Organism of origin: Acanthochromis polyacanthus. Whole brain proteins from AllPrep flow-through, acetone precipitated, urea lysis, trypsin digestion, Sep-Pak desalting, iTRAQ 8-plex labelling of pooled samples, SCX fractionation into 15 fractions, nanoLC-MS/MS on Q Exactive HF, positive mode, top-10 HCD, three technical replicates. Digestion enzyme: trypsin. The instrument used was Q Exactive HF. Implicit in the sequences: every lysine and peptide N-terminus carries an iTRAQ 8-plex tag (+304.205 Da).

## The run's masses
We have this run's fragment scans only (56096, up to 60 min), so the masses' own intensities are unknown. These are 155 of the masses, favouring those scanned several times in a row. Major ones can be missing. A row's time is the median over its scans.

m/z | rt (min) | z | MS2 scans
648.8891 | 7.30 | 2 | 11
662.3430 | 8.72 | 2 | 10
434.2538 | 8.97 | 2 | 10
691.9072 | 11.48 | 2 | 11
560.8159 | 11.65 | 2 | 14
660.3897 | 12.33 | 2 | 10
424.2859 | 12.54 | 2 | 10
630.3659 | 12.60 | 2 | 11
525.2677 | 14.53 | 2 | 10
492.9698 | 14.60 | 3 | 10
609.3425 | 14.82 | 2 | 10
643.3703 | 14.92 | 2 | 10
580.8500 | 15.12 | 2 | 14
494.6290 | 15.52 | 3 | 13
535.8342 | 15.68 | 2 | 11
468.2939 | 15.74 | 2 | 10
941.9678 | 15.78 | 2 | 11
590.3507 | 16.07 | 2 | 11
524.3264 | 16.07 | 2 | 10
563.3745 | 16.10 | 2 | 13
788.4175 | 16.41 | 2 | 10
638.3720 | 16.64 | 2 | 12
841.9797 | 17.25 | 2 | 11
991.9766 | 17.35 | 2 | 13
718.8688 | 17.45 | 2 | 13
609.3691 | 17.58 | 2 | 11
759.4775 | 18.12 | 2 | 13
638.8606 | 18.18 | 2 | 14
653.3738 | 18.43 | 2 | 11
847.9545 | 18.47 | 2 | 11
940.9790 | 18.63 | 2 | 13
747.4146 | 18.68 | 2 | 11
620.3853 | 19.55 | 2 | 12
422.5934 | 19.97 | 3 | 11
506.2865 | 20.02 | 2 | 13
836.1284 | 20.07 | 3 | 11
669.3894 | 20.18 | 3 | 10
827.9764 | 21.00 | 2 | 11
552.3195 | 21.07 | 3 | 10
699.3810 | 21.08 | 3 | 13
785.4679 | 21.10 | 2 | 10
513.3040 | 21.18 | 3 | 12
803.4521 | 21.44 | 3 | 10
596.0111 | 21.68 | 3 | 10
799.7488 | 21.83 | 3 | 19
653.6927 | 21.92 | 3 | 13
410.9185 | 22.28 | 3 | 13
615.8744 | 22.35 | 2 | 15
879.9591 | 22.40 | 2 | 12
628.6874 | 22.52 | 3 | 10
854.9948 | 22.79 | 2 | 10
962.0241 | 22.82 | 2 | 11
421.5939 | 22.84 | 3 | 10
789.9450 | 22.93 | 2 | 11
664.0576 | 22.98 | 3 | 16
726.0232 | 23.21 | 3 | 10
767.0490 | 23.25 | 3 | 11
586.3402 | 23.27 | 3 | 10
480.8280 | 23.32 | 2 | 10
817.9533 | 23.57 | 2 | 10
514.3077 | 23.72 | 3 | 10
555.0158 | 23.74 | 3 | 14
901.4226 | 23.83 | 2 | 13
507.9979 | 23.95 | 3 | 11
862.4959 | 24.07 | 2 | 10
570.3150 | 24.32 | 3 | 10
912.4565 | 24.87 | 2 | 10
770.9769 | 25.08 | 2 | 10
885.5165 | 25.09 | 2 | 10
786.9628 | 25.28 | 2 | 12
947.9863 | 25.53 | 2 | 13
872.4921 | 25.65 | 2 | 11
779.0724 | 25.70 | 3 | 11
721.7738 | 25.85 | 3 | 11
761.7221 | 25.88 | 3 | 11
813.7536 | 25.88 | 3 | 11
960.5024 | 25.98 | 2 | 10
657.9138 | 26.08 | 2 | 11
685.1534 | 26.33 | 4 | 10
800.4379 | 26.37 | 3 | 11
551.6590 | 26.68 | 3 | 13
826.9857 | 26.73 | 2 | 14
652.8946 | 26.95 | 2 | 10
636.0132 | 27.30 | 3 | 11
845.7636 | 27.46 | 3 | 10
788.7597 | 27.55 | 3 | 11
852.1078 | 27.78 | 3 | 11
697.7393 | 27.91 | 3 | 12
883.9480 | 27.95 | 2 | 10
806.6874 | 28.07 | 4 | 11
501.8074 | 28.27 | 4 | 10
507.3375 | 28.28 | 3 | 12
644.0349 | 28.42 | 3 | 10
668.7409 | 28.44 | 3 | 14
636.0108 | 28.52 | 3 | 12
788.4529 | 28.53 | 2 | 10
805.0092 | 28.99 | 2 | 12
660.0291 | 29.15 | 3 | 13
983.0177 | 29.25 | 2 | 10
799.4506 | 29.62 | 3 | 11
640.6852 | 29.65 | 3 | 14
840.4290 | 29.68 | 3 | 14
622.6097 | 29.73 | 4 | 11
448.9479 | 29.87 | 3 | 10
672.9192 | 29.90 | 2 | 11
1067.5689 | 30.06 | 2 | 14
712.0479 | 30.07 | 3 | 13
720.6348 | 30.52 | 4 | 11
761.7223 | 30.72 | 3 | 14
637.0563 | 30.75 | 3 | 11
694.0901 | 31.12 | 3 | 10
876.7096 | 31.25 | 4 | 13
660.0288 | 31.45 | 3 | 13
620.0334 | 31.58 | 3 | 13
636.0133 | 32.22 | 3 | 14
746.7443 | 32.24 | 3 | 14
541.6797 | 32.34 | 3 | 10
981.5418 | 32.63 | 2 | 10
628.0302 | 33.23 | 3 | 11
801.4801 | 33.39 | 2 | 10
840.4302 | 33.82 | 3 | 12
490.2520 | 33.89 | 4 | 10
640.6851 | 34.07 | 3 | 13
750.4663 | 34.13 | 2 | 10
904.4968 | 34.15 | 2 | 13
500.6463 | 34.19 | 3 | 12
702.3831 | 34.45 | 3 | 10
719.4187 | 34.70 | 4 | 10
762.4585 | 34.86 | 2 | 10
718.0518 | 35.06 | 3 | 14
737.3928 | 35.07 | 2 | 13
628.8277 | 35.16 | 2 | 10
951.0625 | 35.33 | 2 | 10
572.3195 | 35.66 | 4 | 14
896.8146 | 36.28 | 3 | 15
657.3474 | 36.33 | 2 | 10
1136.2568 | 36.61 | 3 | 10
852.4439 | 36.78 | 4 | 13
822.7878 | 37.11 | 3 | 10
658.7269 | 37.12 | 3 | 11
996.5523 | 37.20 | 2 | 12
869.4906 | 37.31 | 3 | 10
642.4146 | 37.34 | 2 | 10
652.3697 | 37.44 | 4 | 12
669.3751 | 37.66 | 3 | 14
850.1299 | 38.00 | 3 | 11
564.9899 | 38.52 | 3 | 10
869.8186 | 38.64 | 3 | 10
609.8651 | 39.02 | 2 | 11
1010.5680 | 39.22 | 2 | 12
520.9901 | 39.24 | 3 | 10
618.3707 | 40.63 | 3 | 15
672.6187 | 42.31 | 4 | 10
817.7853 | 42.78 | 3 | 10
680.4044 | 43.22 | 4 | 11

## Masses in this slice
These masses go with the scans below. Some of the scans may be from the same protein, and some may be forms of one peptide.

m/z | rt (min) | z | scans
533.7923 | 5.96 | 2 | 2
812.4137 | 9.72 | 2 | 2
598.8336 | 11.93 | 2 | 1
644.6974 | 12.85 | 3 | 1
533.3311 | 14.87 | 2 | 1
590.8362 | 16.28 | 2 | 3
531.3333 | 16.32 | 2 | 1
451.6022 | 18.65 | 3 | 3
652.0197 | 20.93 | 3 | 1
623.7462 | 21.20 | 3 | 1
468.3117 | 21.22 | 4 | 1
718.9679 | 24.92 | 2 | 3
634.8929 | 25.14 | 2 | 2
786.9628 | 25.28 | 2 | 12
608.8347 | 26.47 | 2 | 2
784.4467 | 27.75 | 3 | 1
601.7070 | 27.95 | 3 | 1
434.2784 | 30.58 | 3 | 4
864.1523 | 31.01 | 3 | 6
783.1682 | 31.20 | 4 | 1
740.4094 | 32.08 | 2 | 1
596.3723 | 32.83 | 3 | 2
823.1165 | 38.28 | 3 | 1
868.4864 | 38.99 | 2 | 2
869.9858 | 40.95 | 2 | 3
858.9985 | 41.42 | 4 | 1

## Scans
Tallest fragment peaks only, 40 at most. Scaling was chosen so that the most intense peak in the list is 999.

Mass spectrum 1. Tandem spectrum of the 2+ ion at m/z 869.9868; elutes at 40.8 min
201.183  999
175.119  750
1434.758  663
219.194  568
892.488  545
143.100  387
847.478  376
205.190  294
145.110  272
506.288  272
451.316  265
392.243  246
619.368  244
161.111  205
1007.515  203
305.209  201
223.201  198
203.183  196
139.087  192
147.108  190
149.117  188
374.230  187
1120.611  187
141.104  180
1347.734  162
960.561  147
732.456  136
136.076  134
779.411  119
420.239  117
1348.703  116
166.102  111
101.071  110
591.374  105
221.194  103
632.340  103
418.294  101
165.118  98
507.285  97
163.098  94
Peak labels:
* 101.071 = Imm-Q
* 175.119 = y1
* 392.243 = b1
* 506.288 = b2
* 591.374 = a3
* 619.368 = b3
* 632.340 = y5
* 732.456 = b4
* 779.411 = y6
* 847.478 = b5
* 892.488 = y7
* 960.561 = b6
* 1007.515 = y8
* 1120.611 = y9
* 1347.734 = y11
Sequence: SNLLDLFSQIER
Est. probability: 0.99
Protein: a variant or close relative of WD repeat-containing protein 37 (A0A3Q1G3F2)

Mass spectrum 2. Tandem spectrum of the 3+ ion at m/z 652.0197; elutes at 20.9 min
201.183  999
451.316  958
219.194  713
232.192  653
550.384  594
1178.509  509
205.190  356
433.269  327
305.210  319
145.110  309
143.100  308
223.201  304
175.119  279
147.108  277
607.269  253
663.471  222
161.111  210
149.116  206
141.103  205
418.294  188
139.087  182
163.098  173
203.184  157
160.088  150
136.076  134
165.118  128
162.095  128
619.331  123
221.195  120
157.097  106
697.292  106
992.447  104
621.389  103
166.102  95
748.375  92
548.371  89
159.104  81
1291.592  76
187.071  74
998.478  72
Peak labels:
* 305.210 = cleaved tag
* 433.269 = b1
* 451.316 = y1
* 550.384 = y2
* 619.331 = b3
* 663.471 = y3
* 748.375 = b4
* 992.447 = b6
* 1178.509 = b8
* 1291.592 = b9
Sequence: QGEEEDADIIVK
Est. probability: 0.90
Protein: Poly-U binding splicing factor b (A0A3Q1EB52)

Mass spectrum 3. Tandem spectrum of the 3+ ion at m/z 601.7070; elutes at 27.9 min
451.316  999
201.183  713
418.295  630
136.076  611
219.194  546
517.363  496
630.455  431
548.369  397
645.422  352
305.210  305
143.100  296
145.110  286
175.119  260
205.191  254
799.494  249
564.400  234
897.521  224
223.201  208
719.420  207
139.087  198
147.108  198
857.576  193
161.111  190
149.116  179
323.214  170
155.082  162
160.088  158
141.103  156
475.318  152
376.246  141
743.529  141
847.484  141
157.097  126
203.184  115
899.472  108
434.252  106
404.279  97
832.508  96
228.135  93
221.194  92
Peak labels:
* 305.210 = cleaved tag
* 323.214 = y3^2
* 418.295 = b1
* 451.316 = y1
* 517.363 = b2
* 548.369 = y2
* 645.422 = y3
* 743.529 = b4
* 799.494 = y5
* 857.576 = b5
Sequence: LVLLNM[+15.9949]PGPPK
Est. probability: 0.99
Protein: SLC12A transporter C-terminal domain-containing protein (A0A3Q1EM63)

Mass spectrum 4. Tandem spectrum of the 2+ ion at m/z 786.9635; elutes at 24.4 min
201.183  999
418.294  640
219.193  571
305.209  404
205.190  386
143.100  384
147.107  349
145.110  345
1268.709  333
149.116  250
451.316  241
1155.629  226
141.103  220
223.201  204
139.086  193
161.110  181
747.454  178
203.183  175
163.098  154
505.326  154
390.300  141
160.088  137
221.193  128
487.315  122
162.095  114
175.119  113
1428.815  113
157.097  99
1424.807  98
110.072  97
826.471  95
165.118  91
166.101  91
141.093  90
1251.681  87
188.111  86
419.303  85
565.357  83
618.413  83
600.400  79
Peak labels:
* 390.300 = a1
* 418.294 = b1
* 451.316 = y1
* 565.357 = b2
* 1155.629 = y8
Sequence: IFNLSGGEK
Est. probability: 0.30
Not ruled out: something else (0.70)
Protein: Structural maintenance of chromosomes protein (A0A3Q1GPJ2), if the peptide is right

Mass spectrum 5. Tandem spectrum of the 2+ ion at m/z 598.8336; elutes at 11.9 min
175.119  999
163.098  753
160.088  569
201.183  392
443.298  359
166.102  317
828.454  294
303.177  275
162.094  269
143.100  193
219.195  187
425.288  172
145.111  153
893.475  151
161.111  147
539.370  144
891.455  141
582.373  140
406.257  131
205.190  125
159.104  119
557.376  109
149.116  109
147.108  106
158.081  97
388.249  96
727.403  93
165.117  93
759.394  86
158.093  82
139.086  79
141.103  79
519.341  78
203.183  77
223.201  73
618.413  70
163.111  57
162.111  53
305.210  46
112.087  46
Peak labels:
* 112.087 = Imm-R-NH3
* 158.093 = y1-NH3
* 175.119 = y1
* 303.177 = y2
* 305.210 = cleaved tag
* 406.257 = b1
* 519.341 = b2
* 618.413 = b3
Sequence: TLVM[+15.9949]EQR
Est. probability: 0.98
Protein: SLC12A transporter C-terminal domain-containing protein (A0A3Q1EM63)

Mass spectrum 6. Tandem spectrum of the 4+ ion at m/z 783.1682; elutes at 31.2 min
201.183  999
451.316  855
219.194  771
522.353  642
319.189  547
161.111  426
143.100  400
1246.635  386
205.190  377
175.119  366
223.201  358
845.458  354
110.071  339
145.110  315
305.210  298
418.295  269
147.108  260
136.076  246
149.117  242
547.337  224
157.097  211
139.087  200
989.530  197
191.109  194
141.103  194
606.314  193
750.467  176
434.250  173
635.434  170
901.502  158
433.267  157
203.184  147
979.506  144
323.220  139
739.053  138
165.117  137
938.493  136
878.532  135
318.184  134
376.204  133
Peak labels:
* 305.210 = cleaved tag
* 434.250 = b1
* 451.316 = y1
* 522.353 = y2
* 547.337 = b2
* 635.434 = y3
* 750.467 = y4
* 845.458 = b12^2
* 878.532 = y6
* 979.506 = b15-H2O^2
Sequence: EIETLNDRLTAEGQTFEGADLAK
Est. probability: 0.90
Protein: a variant or close relative of WD repeat-containing protein 37 (A0A3Q1G3F2)

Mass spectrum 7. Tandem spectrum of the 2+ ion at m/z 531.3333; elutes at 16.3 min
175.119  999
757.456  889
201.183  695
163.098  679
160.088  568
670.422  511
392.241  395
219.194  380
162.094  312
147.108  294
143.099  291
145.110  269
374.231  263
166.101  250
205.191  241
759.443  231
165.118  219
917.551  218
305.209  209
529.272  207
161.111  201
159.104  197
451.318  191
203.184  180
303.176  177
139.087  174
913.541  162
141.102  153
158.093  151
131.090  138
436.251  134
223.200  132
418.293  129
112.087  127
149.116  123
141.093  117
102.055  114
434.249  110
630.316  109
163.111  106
Peak labels:
* 112.087 = Imm-R-NH3
* 158.093 = y1-NH3
* 175.119 = y1
* 392.241 = b1
* 670.422 = y6
Sequence: SPIATIR
Est. probability: 0.85
Not ruled out: something else (0.15)
Protein: WD repeat-containing protein 37 (A0A3Q1G3F2)

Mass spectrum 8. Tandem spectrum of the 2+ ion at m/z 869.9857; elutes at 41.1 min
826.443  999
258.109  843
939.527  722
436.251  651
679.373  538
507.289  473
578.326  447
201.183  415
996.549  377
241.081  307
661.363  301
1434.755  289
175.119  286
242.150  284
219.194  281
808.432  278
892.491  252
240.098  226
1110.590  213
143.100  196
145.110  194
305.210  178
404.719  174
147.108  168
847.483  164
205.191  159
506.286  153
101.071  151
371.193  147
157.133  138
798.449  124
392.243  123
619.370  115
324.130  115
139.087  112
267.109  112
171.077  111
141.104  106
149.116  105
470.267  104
Same precursor as scan 1 and at about the same time. Recurring here: that scan's b1, b2, b3, b5, y1 and y7.
Peak labels:
* 101.071 = Imm-Q
* 175.119 = y1
* 305.210 = cleaved tag
* 392.243 = b1
* 506.286 = b2
* 619.370 = b3
* 847.483 = b5
* 892.491 = y7
Sequence: SNLLDLFSQIER
Est. probability: 0.90
Protein: a variant or close relative of WD repeat-containing protein 37 (A0A3Q1G3F2)

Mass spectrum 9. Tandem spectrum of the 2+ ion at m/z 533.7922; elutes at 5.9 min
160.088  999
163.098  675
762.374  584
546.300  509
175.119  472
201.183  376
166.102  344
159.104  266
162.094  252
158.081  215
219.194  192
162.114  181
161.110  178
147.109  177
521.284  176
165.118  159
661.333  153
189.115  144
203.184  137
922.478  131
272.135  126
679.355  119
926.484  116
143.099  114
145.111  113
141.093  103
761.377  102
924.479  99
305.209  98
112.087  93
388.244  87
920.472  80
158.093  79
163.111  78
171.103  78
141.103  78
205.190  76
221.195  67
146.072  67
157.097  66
Peak labels:
* 112.087 = Imm-R-NH3
* 158.093 = y1-NH3
* 175.119 = y1
* 272.135 = y2-NH3
* 521.284 = b2
* 546.300 = y5
* 661.333 = y6
* 679.355 = b4
Sequence: TDSAVNR
Est. probability: 0.99
Protein: WD repeat-containing protein 37 (A0A3Q1G3F2)

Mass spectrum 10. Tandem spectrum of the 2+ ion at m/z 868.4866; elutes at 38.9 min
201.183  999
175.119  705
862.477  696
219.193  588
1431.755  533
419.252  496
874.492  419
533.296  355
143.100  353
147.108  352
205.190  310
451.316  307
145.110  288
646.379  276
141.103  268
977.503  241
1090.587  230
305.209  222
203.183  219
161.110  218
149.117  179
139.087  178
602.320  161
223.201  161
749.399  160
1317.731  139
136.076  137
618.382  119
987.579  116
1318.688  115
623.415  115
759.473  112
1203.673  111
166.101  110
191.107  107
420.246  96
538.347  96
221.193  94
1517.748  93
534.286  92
Peak labels:
* 175.119 = y1
* 419.252 = b1
* 533.296 = b2
* 602.320 = y5
* 618.382 = a3
* 646.379 = b3
* 749.399 = y6
* 759.473 = b4
* 862.477 = y7
* 874.492 = b5
* 977.503 = y8
* 987.579 = b6
* 1090.587 = y9
* 1203.673 = y10
* 1317.731 = y11
Sequence: NNLLDLFGQIER
Est. probability: 0.99
Protein: WD repeat-containing protein 37 (A0A3Q1G3F2)

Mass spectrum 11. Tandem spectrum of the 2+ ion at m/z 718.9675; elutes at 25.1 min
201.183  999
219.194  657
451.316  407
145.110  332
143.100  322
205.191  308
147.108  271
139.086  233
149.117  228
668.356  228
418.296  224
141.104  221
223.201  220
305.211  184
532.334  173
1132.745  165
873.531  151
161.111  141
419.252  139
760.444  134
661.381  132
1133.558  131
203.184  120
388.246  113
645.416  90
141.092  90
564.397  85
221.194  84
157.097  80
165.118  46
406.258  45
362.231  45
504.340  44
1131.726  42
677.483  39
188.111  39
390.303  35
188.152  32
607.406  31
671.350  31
Peak labels:
* 305.211 = cleaved tag
* 390.303 = a1
* 418.296 = b1
* 451.316 = y1
* 504.340 = a2
* 532.334 = b2
* 564.397 = y2
* 661.381 = b3
* 677.483 = y3
* 760.444 = b4
* 873.531 = b5
Sequence: LNEVIIK
Est. probability: 0.99
Protein: SLC12A transporter C-terminal domain-containing protein (A0A3Q1EM63)

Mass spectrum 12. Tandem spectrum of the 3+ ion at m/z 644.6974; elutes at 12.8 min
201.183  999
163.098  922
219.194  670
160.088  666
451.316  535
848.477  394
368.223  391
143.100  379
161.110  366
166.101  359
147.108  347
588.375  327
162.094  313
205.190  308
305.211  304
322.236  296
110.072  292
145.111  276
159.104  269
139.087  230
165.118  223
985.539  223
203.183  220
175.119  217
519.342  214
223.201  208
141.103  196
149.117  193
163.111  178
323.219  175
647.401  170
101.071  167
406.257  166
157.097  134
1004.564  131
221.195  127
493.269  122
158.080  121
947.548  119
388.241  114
Peak labels:
* 101.071 = Imm-Q
* 110.072 = Imm-H
* 305.211 = cleaved tag
* 406.257 = b1
* 451.316 = y1
* 493.269 = y6^2
* 519.342 = b2
* 588.375 = y2
* 647.401 = b3
* 848.477 = b5
* 947.548 = b6
* 985.539 = y6
* 1004.564 = b7
Sequence: TLQSNVGPQDHK
Est. probability: 0.99
Protein: Inositol polyphosphate 1-phosphatase (A0A3Q1G5R3)

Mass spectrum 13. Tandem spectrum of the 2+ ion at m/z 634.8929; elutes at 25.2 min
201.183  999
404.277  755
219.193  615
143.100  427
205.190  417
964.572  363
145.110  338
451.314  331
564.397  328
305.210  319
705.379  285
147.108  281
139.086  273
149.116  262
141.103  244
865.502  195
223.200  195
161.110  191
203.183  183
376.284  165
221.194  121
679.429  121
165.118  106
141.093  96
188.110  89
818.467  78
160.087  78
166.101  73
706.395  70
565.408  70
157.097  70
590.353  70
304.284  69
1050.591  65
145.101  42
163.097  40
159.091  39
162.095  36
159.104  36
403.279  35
Peak labels: -
Sequence: no reliable match

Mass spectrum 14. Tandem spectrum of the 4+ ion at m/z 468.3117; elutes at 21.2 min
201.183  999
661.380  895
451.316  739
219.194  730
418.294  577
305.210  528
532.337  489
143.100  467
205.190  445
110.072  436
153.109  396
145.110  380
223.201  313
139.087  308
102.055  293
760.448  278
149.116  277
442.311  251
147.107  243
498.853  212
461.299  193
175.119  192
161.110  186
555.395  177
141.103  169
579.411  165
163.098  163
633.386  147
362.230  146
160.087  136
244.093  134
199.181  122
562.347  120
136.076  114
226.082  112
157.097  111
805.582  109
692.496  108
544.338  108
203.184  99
Peak labels:
* 102.055 = Imm-E
* 305.210 = cleaved tag
* 418.294 = b1
* 442.311 = y2^2
* 451.316 = y1
* 498.853 = y3^2
* 532.337 = b2
* 555.395 = y4^2
* 633.386 = a3
* 661.380 = b3
* 760.448 = b4
Sequence: LNEVIIKK isolated at M+1
Est. probability: 0.99
Protein: SLC12A transporter C-terminal domain-containing protein (A0A3Q1EM63)

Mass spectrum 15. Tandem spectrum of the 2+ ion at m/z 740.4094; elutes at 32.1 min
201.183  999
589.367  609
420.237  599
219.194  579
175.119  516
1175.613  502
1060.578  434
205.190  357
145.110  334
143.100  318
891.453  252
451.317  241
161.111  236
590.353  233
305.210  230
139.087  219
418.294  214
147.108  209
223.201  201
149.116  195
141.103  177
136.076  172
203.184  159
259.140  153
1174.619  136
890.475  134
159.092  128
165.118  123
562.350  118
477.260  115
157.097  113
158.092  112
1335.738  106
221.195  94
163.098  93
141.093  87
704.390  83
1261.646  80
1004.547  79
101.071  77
Peak labels:
* 158.092 = y1-NH3
* 159.092 = Imm-W
* 175.119 = y1
* 259.140 = y2-NH3
* 305.210 = cleaved tag
* 420.237 = b1
* 477.260 = b2
* 562.350 = a3
* 589.367 = y5
* 590.353 = b3
* 704.390 = y6
* 890.475 = y7
* 891.453 = b5
* 1004.547 = b6
* 1060.578 = y9
Sequence: DGLWDLSITR
Est. probability: 0.99
Protein: a variant or close relative of WD repeat-containing protein 37 (A0A3Q1G3F2)

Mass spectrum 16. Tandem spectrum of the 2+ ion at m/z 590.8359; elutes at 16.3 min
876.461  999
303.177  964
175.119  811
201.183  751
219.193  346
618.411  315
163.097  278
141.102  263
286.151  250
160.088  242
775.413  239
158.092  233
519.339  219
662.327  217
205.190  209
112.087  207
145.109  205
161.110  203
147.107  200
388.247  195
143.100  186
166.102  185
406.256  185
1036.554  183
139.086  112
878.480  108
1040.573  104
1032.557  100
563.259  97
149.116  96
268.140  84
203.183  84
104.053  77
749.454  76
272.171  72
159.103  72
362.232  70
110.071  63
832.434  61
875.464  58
Compared with scan 5, the neutral mass is about 16.00 Da lighter. Recurring here: that scan's b1, b2, b3, y1 and y2.
Peak labels:
* 104.053 = Imm-M
* 112.087 = Imm-R-NH3
* 158.092 = y1-NH3
* 175.119 = y1
* 286.151 = y2-NH3
* 303.177 = y2
* 406.256 = b1
* 519.339 = b2
* 563.259 = y4
* 618.411 = b3
* 662.327 = y5
* 749.454 = b4
* 775.413 = y6
* 878.480 = b5
Sequence: TLVMEQR
Est. probability: 0.99
Protein: SLC12A transporter C-terminal domain-containing protein (A0A3Q1EM63)

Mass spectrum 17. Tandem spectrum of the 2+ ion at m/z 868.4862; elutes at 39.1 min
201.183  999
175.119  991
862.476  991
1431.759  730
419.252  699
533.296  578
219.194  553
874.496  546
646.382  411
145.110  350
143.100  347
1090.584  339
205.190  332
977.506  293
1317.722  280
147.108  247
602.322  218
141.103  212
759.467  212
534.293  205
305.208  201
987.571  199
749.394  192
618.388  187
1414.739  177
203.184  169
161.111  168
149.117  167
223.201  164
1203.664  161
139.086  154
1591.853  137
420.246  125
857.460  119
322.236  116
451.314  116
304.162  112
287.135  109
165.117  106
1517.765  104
The same precursor as scan 10 and at about the same time. Recurring here: scan 10's y1, y5, y6, y7, y8, y9, y10 and y11.
Peak labels:
* 175.119 = y1
* 287.135 = y2-NH3
* 304.162 = y2
* 419.252 = b1
* 533.296 = b2
* 602.322 = y5
* 618.388 = a3
* 646.382 = b3
* 749.394 = y6
* 759.467 = b4
* 857.460 = b5-NH3
* 862.476 = y7
* 874.496 = b5
* 977.506 = y8
* 987.571 = b6
* 1090.584 = y9
* 1203.664 = y10
* 1317.722 = y11
Sequence: NNLLDLFGQIER
Est. probability: 0.99
Protein: WD repeat-containing protein 37 (A0A3Q1G3F2)

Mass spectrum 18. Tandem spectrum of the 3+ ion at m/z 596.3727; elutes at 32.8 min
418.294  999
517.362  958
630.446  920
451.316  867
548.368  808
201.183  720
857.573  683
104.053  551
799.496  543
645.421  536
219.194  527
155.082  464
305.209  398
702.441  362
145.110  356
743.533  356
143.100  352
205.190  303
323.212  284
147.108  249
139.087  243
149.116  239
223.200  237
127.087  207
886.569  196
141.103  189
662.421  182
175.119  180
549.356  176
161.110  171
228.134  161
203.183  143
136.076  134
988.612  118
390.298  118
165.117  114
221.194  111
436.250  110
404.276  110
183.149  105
Against scan 3, the neutral mass is about 16.00 Da lighter. The peaks in common include scan 3's b2, b4, b5, y1, y2, y3, y3^2 and y5.
Peak labels:
* 104.053 = Imm-M
* 127.087 = internal PG-CO
* 155.082 = internal PG
* 228.134 = internal LN
* 305.209 = cleaved tag
* 323.212 = y3^2
* 390.298 = a1
* 418.294 = b1
* 451.316 = y1
* 517.362 = b2
* 548.368 = y2
* 630.446 = b3
* 645.421 = y3
* 702.441 = y4
* 743.533 = b4
* 799.496 = y5
* 857.573 = b5
* 988.612 = b6
Sequence: LVLLNMPGPPK
Est. probability: 0.99
Protein: SLC12A transporter C-terminal domain-containing protein (A0A3Q1EM63)

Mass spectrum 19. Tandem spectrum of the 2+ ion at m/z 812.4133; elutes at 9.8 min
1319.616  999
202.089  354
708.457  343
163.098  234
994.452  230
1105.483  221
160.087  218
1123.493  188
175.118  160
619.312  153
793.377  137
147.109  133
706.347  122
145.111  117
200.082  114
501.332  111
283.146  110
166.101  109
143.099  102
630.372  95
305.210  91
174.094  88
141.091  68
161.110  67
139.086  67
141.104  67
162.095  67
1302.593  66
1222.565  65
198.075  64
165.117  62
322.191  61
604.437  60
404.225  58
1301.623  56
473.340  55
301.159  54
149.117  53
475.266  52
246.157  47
Peak labels:
* 175.118 = y1
* 246.157 = y2
* 301.159 = y7-H2O^2
* 305.210 = cleaved tag
* 404.225 = y4
* 473.340 = a2
* 475.266 = y5
* 501.332 = b2
* 619.312 = y7
* 630.372 = b3
* 706.347 = y8
* 793.377 = y9
* 994.452 = y12
* 1105.483 = y13-H2O
* 1123.493 = y13
* 1222.565 = y14
Sequence: PVEGGSSSGSASAAR
Est. probability: 0.99
Protein: WD repeat-containing protein 37 (A0A3Q1G3F2)

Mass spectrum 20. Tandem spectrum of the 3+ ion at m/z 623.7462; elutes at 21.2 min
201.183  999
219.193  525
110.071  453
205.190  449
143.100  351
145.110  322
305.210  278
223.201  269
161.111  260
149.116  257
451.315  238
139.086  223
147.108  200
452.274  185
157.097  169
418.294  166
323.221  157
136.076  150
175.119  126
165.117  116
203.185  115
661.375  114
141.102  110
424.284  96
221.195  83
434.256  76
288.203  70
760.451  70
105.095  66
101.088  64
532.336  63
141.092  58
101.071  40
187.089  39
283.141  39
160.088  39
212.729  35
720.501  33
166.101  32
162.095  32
Relative to scan 11, the neutral mass is about 432.30 Da heavier. Shared peaks include scan 11's b1, b2, b3, b4 and y1.
Peak labels:
* 305.210 = cleaved tag
* 418.294 = b1
* 451.315 = y1
* 532.336 = b2
* 661.375 = b3
* 760.451 = b4
Sequence: LNEVIIKK
Est. probability: 0.90
Protein: SLC12A transporter C-terminal domain-containing protein (A0A3Q1EM63)

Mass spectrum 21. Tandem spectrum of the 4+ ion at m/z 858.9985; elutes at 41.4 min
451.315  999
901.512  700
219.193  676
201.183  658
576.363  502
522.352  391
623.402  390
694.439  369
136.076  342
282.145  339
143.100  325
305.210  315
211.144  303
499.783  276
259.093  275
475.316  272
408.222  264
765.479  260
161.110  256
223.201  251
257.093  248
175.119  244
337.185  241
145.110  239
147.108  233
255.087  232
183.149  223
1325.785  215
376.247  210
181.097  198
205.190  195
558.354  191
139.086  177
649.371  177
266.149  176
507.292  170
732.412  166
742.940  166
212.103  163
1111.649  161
Peak labels:
* 212.103 = internal PGG
* 266.149 = internal PPA
* 305.210 = cleaved tag
* 337.185 = internal PPAA
* 376.247 = b1
* 408.222 = internal PPAAA
* 451.315 = y1
* 475.316 = b2
* 507.292 = internal PPAAAV
* 522.352 = y2
* 558.354 = b3-H2O
* 576.363 = b3
* 623.402 = y3
* 649.371 = internal PPMPLL
* 694.439 = y4
* 742.940 = y14^2
* 765.479 = y5
* 901.512 = b6
* 1111.649 = b8
* 1325.785 = b10
Sequence: AVTPPMPLLTPTTPGGLPPAAAVAAAAATAK
Est. probability: 0.90
Protein: Poly-U binding splicing factor b (A0A3Q1EB52)

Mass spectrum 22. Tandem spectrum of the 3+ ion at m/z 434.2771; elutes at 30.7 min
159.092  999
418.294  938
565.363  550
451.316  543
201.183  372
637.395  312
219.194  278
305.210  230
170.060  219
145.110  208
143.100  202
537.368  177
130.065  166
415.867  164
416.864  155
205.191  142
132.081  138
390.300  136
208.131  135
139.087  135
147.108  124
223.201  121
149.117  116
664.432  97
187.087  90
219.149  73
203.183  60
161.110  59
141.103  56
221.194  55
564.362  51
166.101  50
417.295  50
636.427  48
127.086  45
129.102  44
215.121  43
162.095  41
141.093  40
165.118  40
Peak labels: -
Sequence: no reliable match

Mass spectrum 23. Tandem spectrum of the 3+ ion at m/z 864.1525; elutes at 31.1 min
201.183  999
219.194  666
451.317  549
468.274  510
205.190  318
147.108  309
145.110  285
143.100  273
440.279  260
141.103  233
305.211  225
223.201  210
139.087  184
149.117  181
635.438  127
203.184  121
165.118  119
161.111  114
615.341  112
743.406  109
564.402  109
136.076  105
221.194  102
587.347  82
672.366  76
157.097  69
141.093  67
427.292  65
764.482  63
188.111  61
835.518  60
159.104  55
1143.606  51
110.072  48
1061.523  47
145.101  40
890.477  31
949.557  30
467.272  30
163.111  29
Peak labels: -
Sequence: no reliable match

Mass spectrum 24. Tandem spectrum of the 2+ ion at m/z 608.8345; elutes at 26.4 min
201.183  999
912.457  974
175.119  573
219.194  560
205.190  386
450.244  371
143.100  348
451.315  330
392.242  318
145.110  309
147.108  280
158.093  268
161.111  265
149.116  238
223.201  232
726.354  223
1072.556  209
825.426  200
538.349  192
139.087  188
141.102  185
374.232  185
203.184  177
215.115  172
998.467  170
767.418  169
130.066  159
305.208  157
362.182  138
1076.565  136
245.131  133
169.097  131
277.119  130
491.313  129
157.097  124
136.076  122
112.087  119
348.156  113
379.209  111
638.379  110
Peak labels:
* 112.087 = Imm-R-NH3
* 158.093 = y1-NH3
* 175.119 = y1
* 215.115 = y2-NH3
* 348.156 = internal FEA
* 362.182 = y3-NH3
* 379.209 = y3
* 392.242 = b1
* 450.244 = y4
* 491.313 = b2
* 638.379 = b3
* 726.354 = y6
* 767.418 = b4
* 825.426 = y7
Sequence: SVFEAFGR
Est. probability: 0.99
Protein: Poly-U binding splicing factor b (A0A3Q1EB52)

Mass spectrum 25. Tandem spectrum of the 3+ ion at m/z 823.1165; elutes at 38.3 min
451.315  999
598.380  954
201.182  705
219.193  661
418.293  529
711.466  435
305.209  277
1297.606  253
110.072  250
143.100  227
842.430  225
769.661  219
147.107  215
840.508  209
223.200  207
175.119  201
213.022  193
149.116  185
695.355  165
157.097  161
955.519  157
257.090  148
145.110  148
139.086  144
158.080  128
Peak labels: -
Sequence: no peptide assigned

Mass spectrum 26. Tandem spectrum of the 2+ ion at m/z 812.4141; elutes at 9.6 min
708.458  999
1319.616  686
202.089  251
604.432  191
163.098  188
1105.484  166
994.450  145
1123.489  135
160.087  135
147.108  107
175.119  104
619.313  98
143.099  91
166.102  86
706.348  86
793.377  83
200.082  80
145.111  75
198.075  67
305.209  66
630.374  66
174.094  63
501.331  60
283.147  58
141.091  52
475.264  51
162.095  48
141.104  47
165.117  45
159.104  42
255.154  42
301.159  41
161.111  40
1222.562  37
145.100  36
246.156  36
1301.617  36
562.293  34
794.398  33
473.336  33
The same precursor as scan 19 and at about the same time. The peaks in common include that scan's y2, y5, y7, y8, y9, y12, y13 and y14.
Peak labels:
* 175.119 = y1
* 246.156 = y2
* 301.159 = y7-H2O^2
* 305.209 = cleaved tag
* 473.336 = a2
* 475.264 = y5
* 501.331 = b2
* 562.293 = y6
* 619.313 = y7
* 630.374 = b3
* 706.348 = y8
* 793.377 = y9
* 994.450 = y12
* 1105.484 = y13-H2O
* 1123.489 = y13
* 1222.562 = y14
Sequence: PVEGGSSSGSASAAR
Est. probability: 0.99
Protein: WD repeat-containing protein 37 (A0A3Q1G3F2)

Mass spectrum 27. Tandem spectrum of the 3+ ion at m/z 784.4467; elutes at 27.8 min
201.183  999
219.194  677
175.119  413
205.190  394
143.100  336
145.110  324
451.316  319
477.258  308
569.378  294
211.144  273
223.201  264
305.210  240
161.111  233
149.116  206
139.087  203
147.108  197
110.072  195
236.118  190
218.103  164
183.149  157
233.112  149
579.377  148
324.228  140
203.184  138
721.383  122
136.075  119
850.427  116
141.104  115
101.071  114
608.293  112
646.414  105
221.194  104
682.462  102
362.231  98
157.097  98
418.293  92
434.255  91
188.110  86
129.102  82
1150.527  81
Peak labels:
* 101.071 = Imm-Q
* 175.119 = y1
* 305.210 = cleaved tag
* 362.231 = b1
* 477.258 = b2
* 569.378 = y5
* 608.293 = b3
* 682.462 = y6
* 721.383 = b4
* 850.427 = b5
* 1150.527 = b8
Sequence: GDMLEGQDSKLPLALR
Est. probability: 0.99
Protein: WD repeat-containing protein 37 (A0A3Q1G3F2)

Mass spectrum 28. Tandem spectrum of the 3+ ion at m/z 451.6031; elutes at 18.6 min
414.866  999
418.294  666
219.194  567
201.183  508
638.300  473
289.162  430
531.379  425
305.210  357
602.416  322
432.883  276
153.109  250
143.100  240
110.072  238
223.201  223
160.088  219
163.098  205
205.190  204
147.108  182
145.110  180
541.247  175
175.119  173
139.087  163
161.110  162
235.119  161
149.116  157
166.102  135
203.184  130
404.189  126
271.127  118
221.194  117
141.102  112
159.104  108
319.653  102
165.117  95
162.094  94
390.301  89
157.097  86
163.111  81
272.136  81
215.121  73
Peak labels:
* 110.072 = Imm-H
* 175.119 = y1
* 271.127 = y4^2
* 272.136 = y2-NH3
* 289.162 = y2
* 305.210 = cleaved tag
* 319.653 = y5^2
* 390.301 = a1
* 404.189 = y3
* 418.294 = b1
* 531.379 = b2
* 541.247 = y4
* 602.416 = b3
* 638.300 = y5
Sequence: IIALPHDNR
Est. probability: 0.99
Protein: WD repeat-containing protein 37 (A0A3Q1G3F2)

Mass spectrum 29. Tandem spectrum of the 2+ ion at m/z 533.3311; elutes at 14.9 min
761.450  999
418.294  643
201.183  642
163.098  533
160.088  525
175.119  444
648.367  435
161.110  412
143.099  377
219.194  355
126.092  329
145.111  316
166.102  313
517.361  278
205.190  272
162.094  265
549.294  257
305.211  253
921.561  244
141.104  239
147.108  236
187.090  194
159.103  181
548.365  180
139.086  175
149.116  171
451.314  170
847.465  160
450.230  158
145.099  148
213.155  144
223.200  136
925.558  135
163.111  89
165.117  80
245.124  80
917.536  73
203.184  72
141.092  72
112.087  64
Peak labels:
* 112.087 = Imm-R-NH3
* 175.119 = y1
* 245.124 = y2-NH3
* 305.211 = cleaved tag
* 418.294 = b1
* 450.230 = y4
* 517.361 = b2
* 549.294 = y5
* 648.367 = y6
Sequence: LVVTSSR
Est. probability: 0.95
Protein: WD repeat-containing protein 37 (A0A3Q1G3F2)

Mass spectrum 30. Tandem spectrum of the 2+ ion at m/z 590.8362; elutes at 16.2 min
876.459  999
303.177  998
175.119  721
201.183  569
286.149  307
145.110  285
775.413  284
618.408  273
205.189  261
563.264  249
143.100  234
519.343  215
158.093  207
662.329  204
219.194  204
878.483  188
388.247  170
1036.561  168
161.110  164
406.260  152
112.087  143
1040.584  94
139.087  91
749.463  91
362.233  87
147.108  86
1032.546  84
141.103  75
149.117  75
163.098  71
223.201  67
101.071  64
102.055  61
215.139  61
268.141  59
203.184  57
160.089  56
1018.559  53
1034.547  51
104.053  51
Same precursor as scan 16 and at about the same time. Recurring here: scan 16's b1, b2, b3, y1, y2, y4, y5 and y6.
Peak labels:
* 101.071 = Imm-Q
* 102.055 = Imm-E
* 104.053 = Imm-M
* 112.087 = Imm-R-NH3
* 158.093 = y1-NH3
* 175.119 = y1
* 286.149 = y2-NH3
* 303.177 = y2
* 406.260 = b1
* 519.343 = b2
* 563.264 = y4
* 618.408 = b3
* 662.329 = y5
* 775.413 = y6
Sequence: TLVMEQR
Est. probability: 0.99
Protein: SLC12A transporter C-terminal domain-containing protein (A0A3Q1EM63)

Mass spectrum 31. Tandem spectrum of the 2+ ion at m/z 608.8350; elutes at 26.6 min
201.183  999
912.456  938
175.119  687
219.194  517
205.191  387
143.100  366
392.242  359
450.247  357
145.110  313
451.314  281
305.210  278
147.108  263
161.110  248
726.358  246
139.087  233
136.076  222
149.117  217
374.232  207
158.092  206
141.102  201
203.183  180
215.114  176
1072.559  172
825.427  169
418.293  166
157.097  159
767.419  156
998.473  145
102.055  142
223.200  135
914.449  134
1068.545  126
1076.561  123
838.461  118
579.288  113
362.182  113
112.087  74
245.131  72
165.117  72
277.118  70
Same precursor as scan 24 and at about the same time. Recurring here: that scan's b1, b4, y1, y4, y6 and y7.
Peak labels:
* 102.055 = Imm-E
* 112.087 = Imm-R-NH3
* 158.092 = y1-NH3
* 175.119 = y1
* 215.114 = y2-NH3
* 305.210 = cleaved tag
* 362.182 = y3-NH3
* 392.242 = b1
* 450.247 = y4
* 579.288 = y5
* 726.358 = y6
* 767.419 = b4
* 825.427 = y7
* 838.461 = b5
Sequence: SVFEAFGR
Est. probability: 0.99
Protein: Poly-U binding splicing factor b (A0A3Q1EB52)

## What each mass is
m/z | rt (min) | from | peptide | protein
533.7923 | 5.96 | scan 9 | TDSAVNR | WD repeat-containing protein 37 (A0A3Q1G3F2)
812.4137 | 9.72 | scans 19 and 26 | PVEGGSSSGSASAAR | WD repeat-containing protein 37 (A0A3Q1G3F2)
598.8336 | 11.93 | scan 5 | TLVM[+15.9949]EQR | SLC12A transporter C-terminal domain-containing protein (A0A3Q1EM63)
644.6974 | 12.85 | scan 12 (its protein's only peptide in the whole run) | TLQSNVGPQDHK | Inositol polyphosphate 1-phosphatase (A0A3Q1G5R3) (rests on one peptide)
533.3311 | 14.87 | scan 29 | LVVTSSR | WD repeat-containing protein 37 (A0A3Q1G3F2)
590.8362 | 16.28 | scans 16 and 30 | TLVMEQR | SLC12A transporter C-terminal domain-containing protein (A0A3Q1EM63)
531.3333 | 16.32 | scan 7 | SPIATIR | WD repeat-containing protein 37 (A0A3Q1G3F2)
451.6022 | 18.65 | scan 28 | IIALPHDNR | WD repeat-containing protein 37 (A0A3Q1G3F2)
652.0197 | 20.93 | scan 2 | QGEEEDADIIVK | Poly-U binding splicing factor b (A0A3Q1EB52)
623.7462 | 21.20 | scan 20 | LNEVIIKK | SLC12A transporter C-terminal domain-containing protein (A0A3Q1EM63)
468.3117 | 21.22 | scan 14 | LNEVIIKK isolated at M+1 | SLC12A transporter C-terminal domain-containing protein (A0A3Q1EM63)
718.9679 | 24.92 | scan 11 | LNEVIIK | SLC12A transporter C-terminal domain-containing protein (A0A3Q1EM63)
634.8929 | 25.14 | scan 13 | no label | -
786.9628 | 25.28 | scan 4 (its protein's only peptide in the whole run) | IFNLSGGEK (only a guess) | Structural maintenance of chromosomes protein (A0A3Q1GPJ2), if the peptide is right (rests on one peptide)
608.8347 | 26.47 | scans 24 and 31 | SVFEAFGR | Poly-U binding splicing factor b (A0A3Q1EB52)
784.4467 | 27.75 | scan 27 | GDMLEGQDSKLPLALR | WD repeat-containing protein 37 (A0A3Q1G3F2)
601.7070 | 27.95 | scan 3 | LVLLNM[+15.9949]PGPPK | SLC12A transporter C-terminal domain-containing protein (A0A3Q1EM63)
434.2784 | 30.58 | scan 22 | no label | -
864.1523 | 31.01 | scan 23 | no label | -
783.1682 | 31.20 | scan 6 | EIETLNDRLTAEGQTFEGADLAK | a variant or close relative of WD repeat-containing protein 37 (A0A3Q1G3F2)
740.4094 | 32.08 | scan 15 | DGLWDLSITR | a variant or close relative of WD repeat-containing protein 37 (A0A3Q1G3F2)
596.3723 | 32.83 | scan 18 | LVLLNMPGPPK | SLC12A transporter C-terminal domain-containing protein (A0A3Q1EM63)
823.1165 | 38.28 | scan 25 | no label | -
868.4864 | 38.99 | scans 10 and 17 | NNLLDLFGQIER | WD repeat-containing protein 37 (A0A3Q1G3F2)
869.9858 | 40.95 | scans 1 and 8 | SNLLDLFSQIER | a variant or close relative of WD repeat-containing protein 37 (A0A3Q1G3F2)
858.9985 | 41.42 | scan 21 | AVTPPMPLLTPTTPGGLPPAAAVAAAAATAK | Poly-U binding splicing factor b (A0A3Q1EB52)

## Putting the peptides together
- Scans 1, 6, 7, 8, 9, 10, 15, 17, 19, 26, 27, 28 and 29: 10 peptides of WD repeat-containing protein 37 (A0A3Q1G3F2) or of its close relatives.
- Scans 2, 21, 24 and 31: 3 peptides of Poly-U binding splicing factor b (A0A3Q1EB52). These scans cover residues 214-221, 272-302 and 470-481 of its 526 residues.
- Scans 3, 5, 11, 14, 16, 18, 20 and 30: 4 peptides of SLC12A transporter C-terminal domain-containing protein (A0A3Q1EM63). These scans cover residues 33-39, 126-133 and 139-149 of its 186 residues.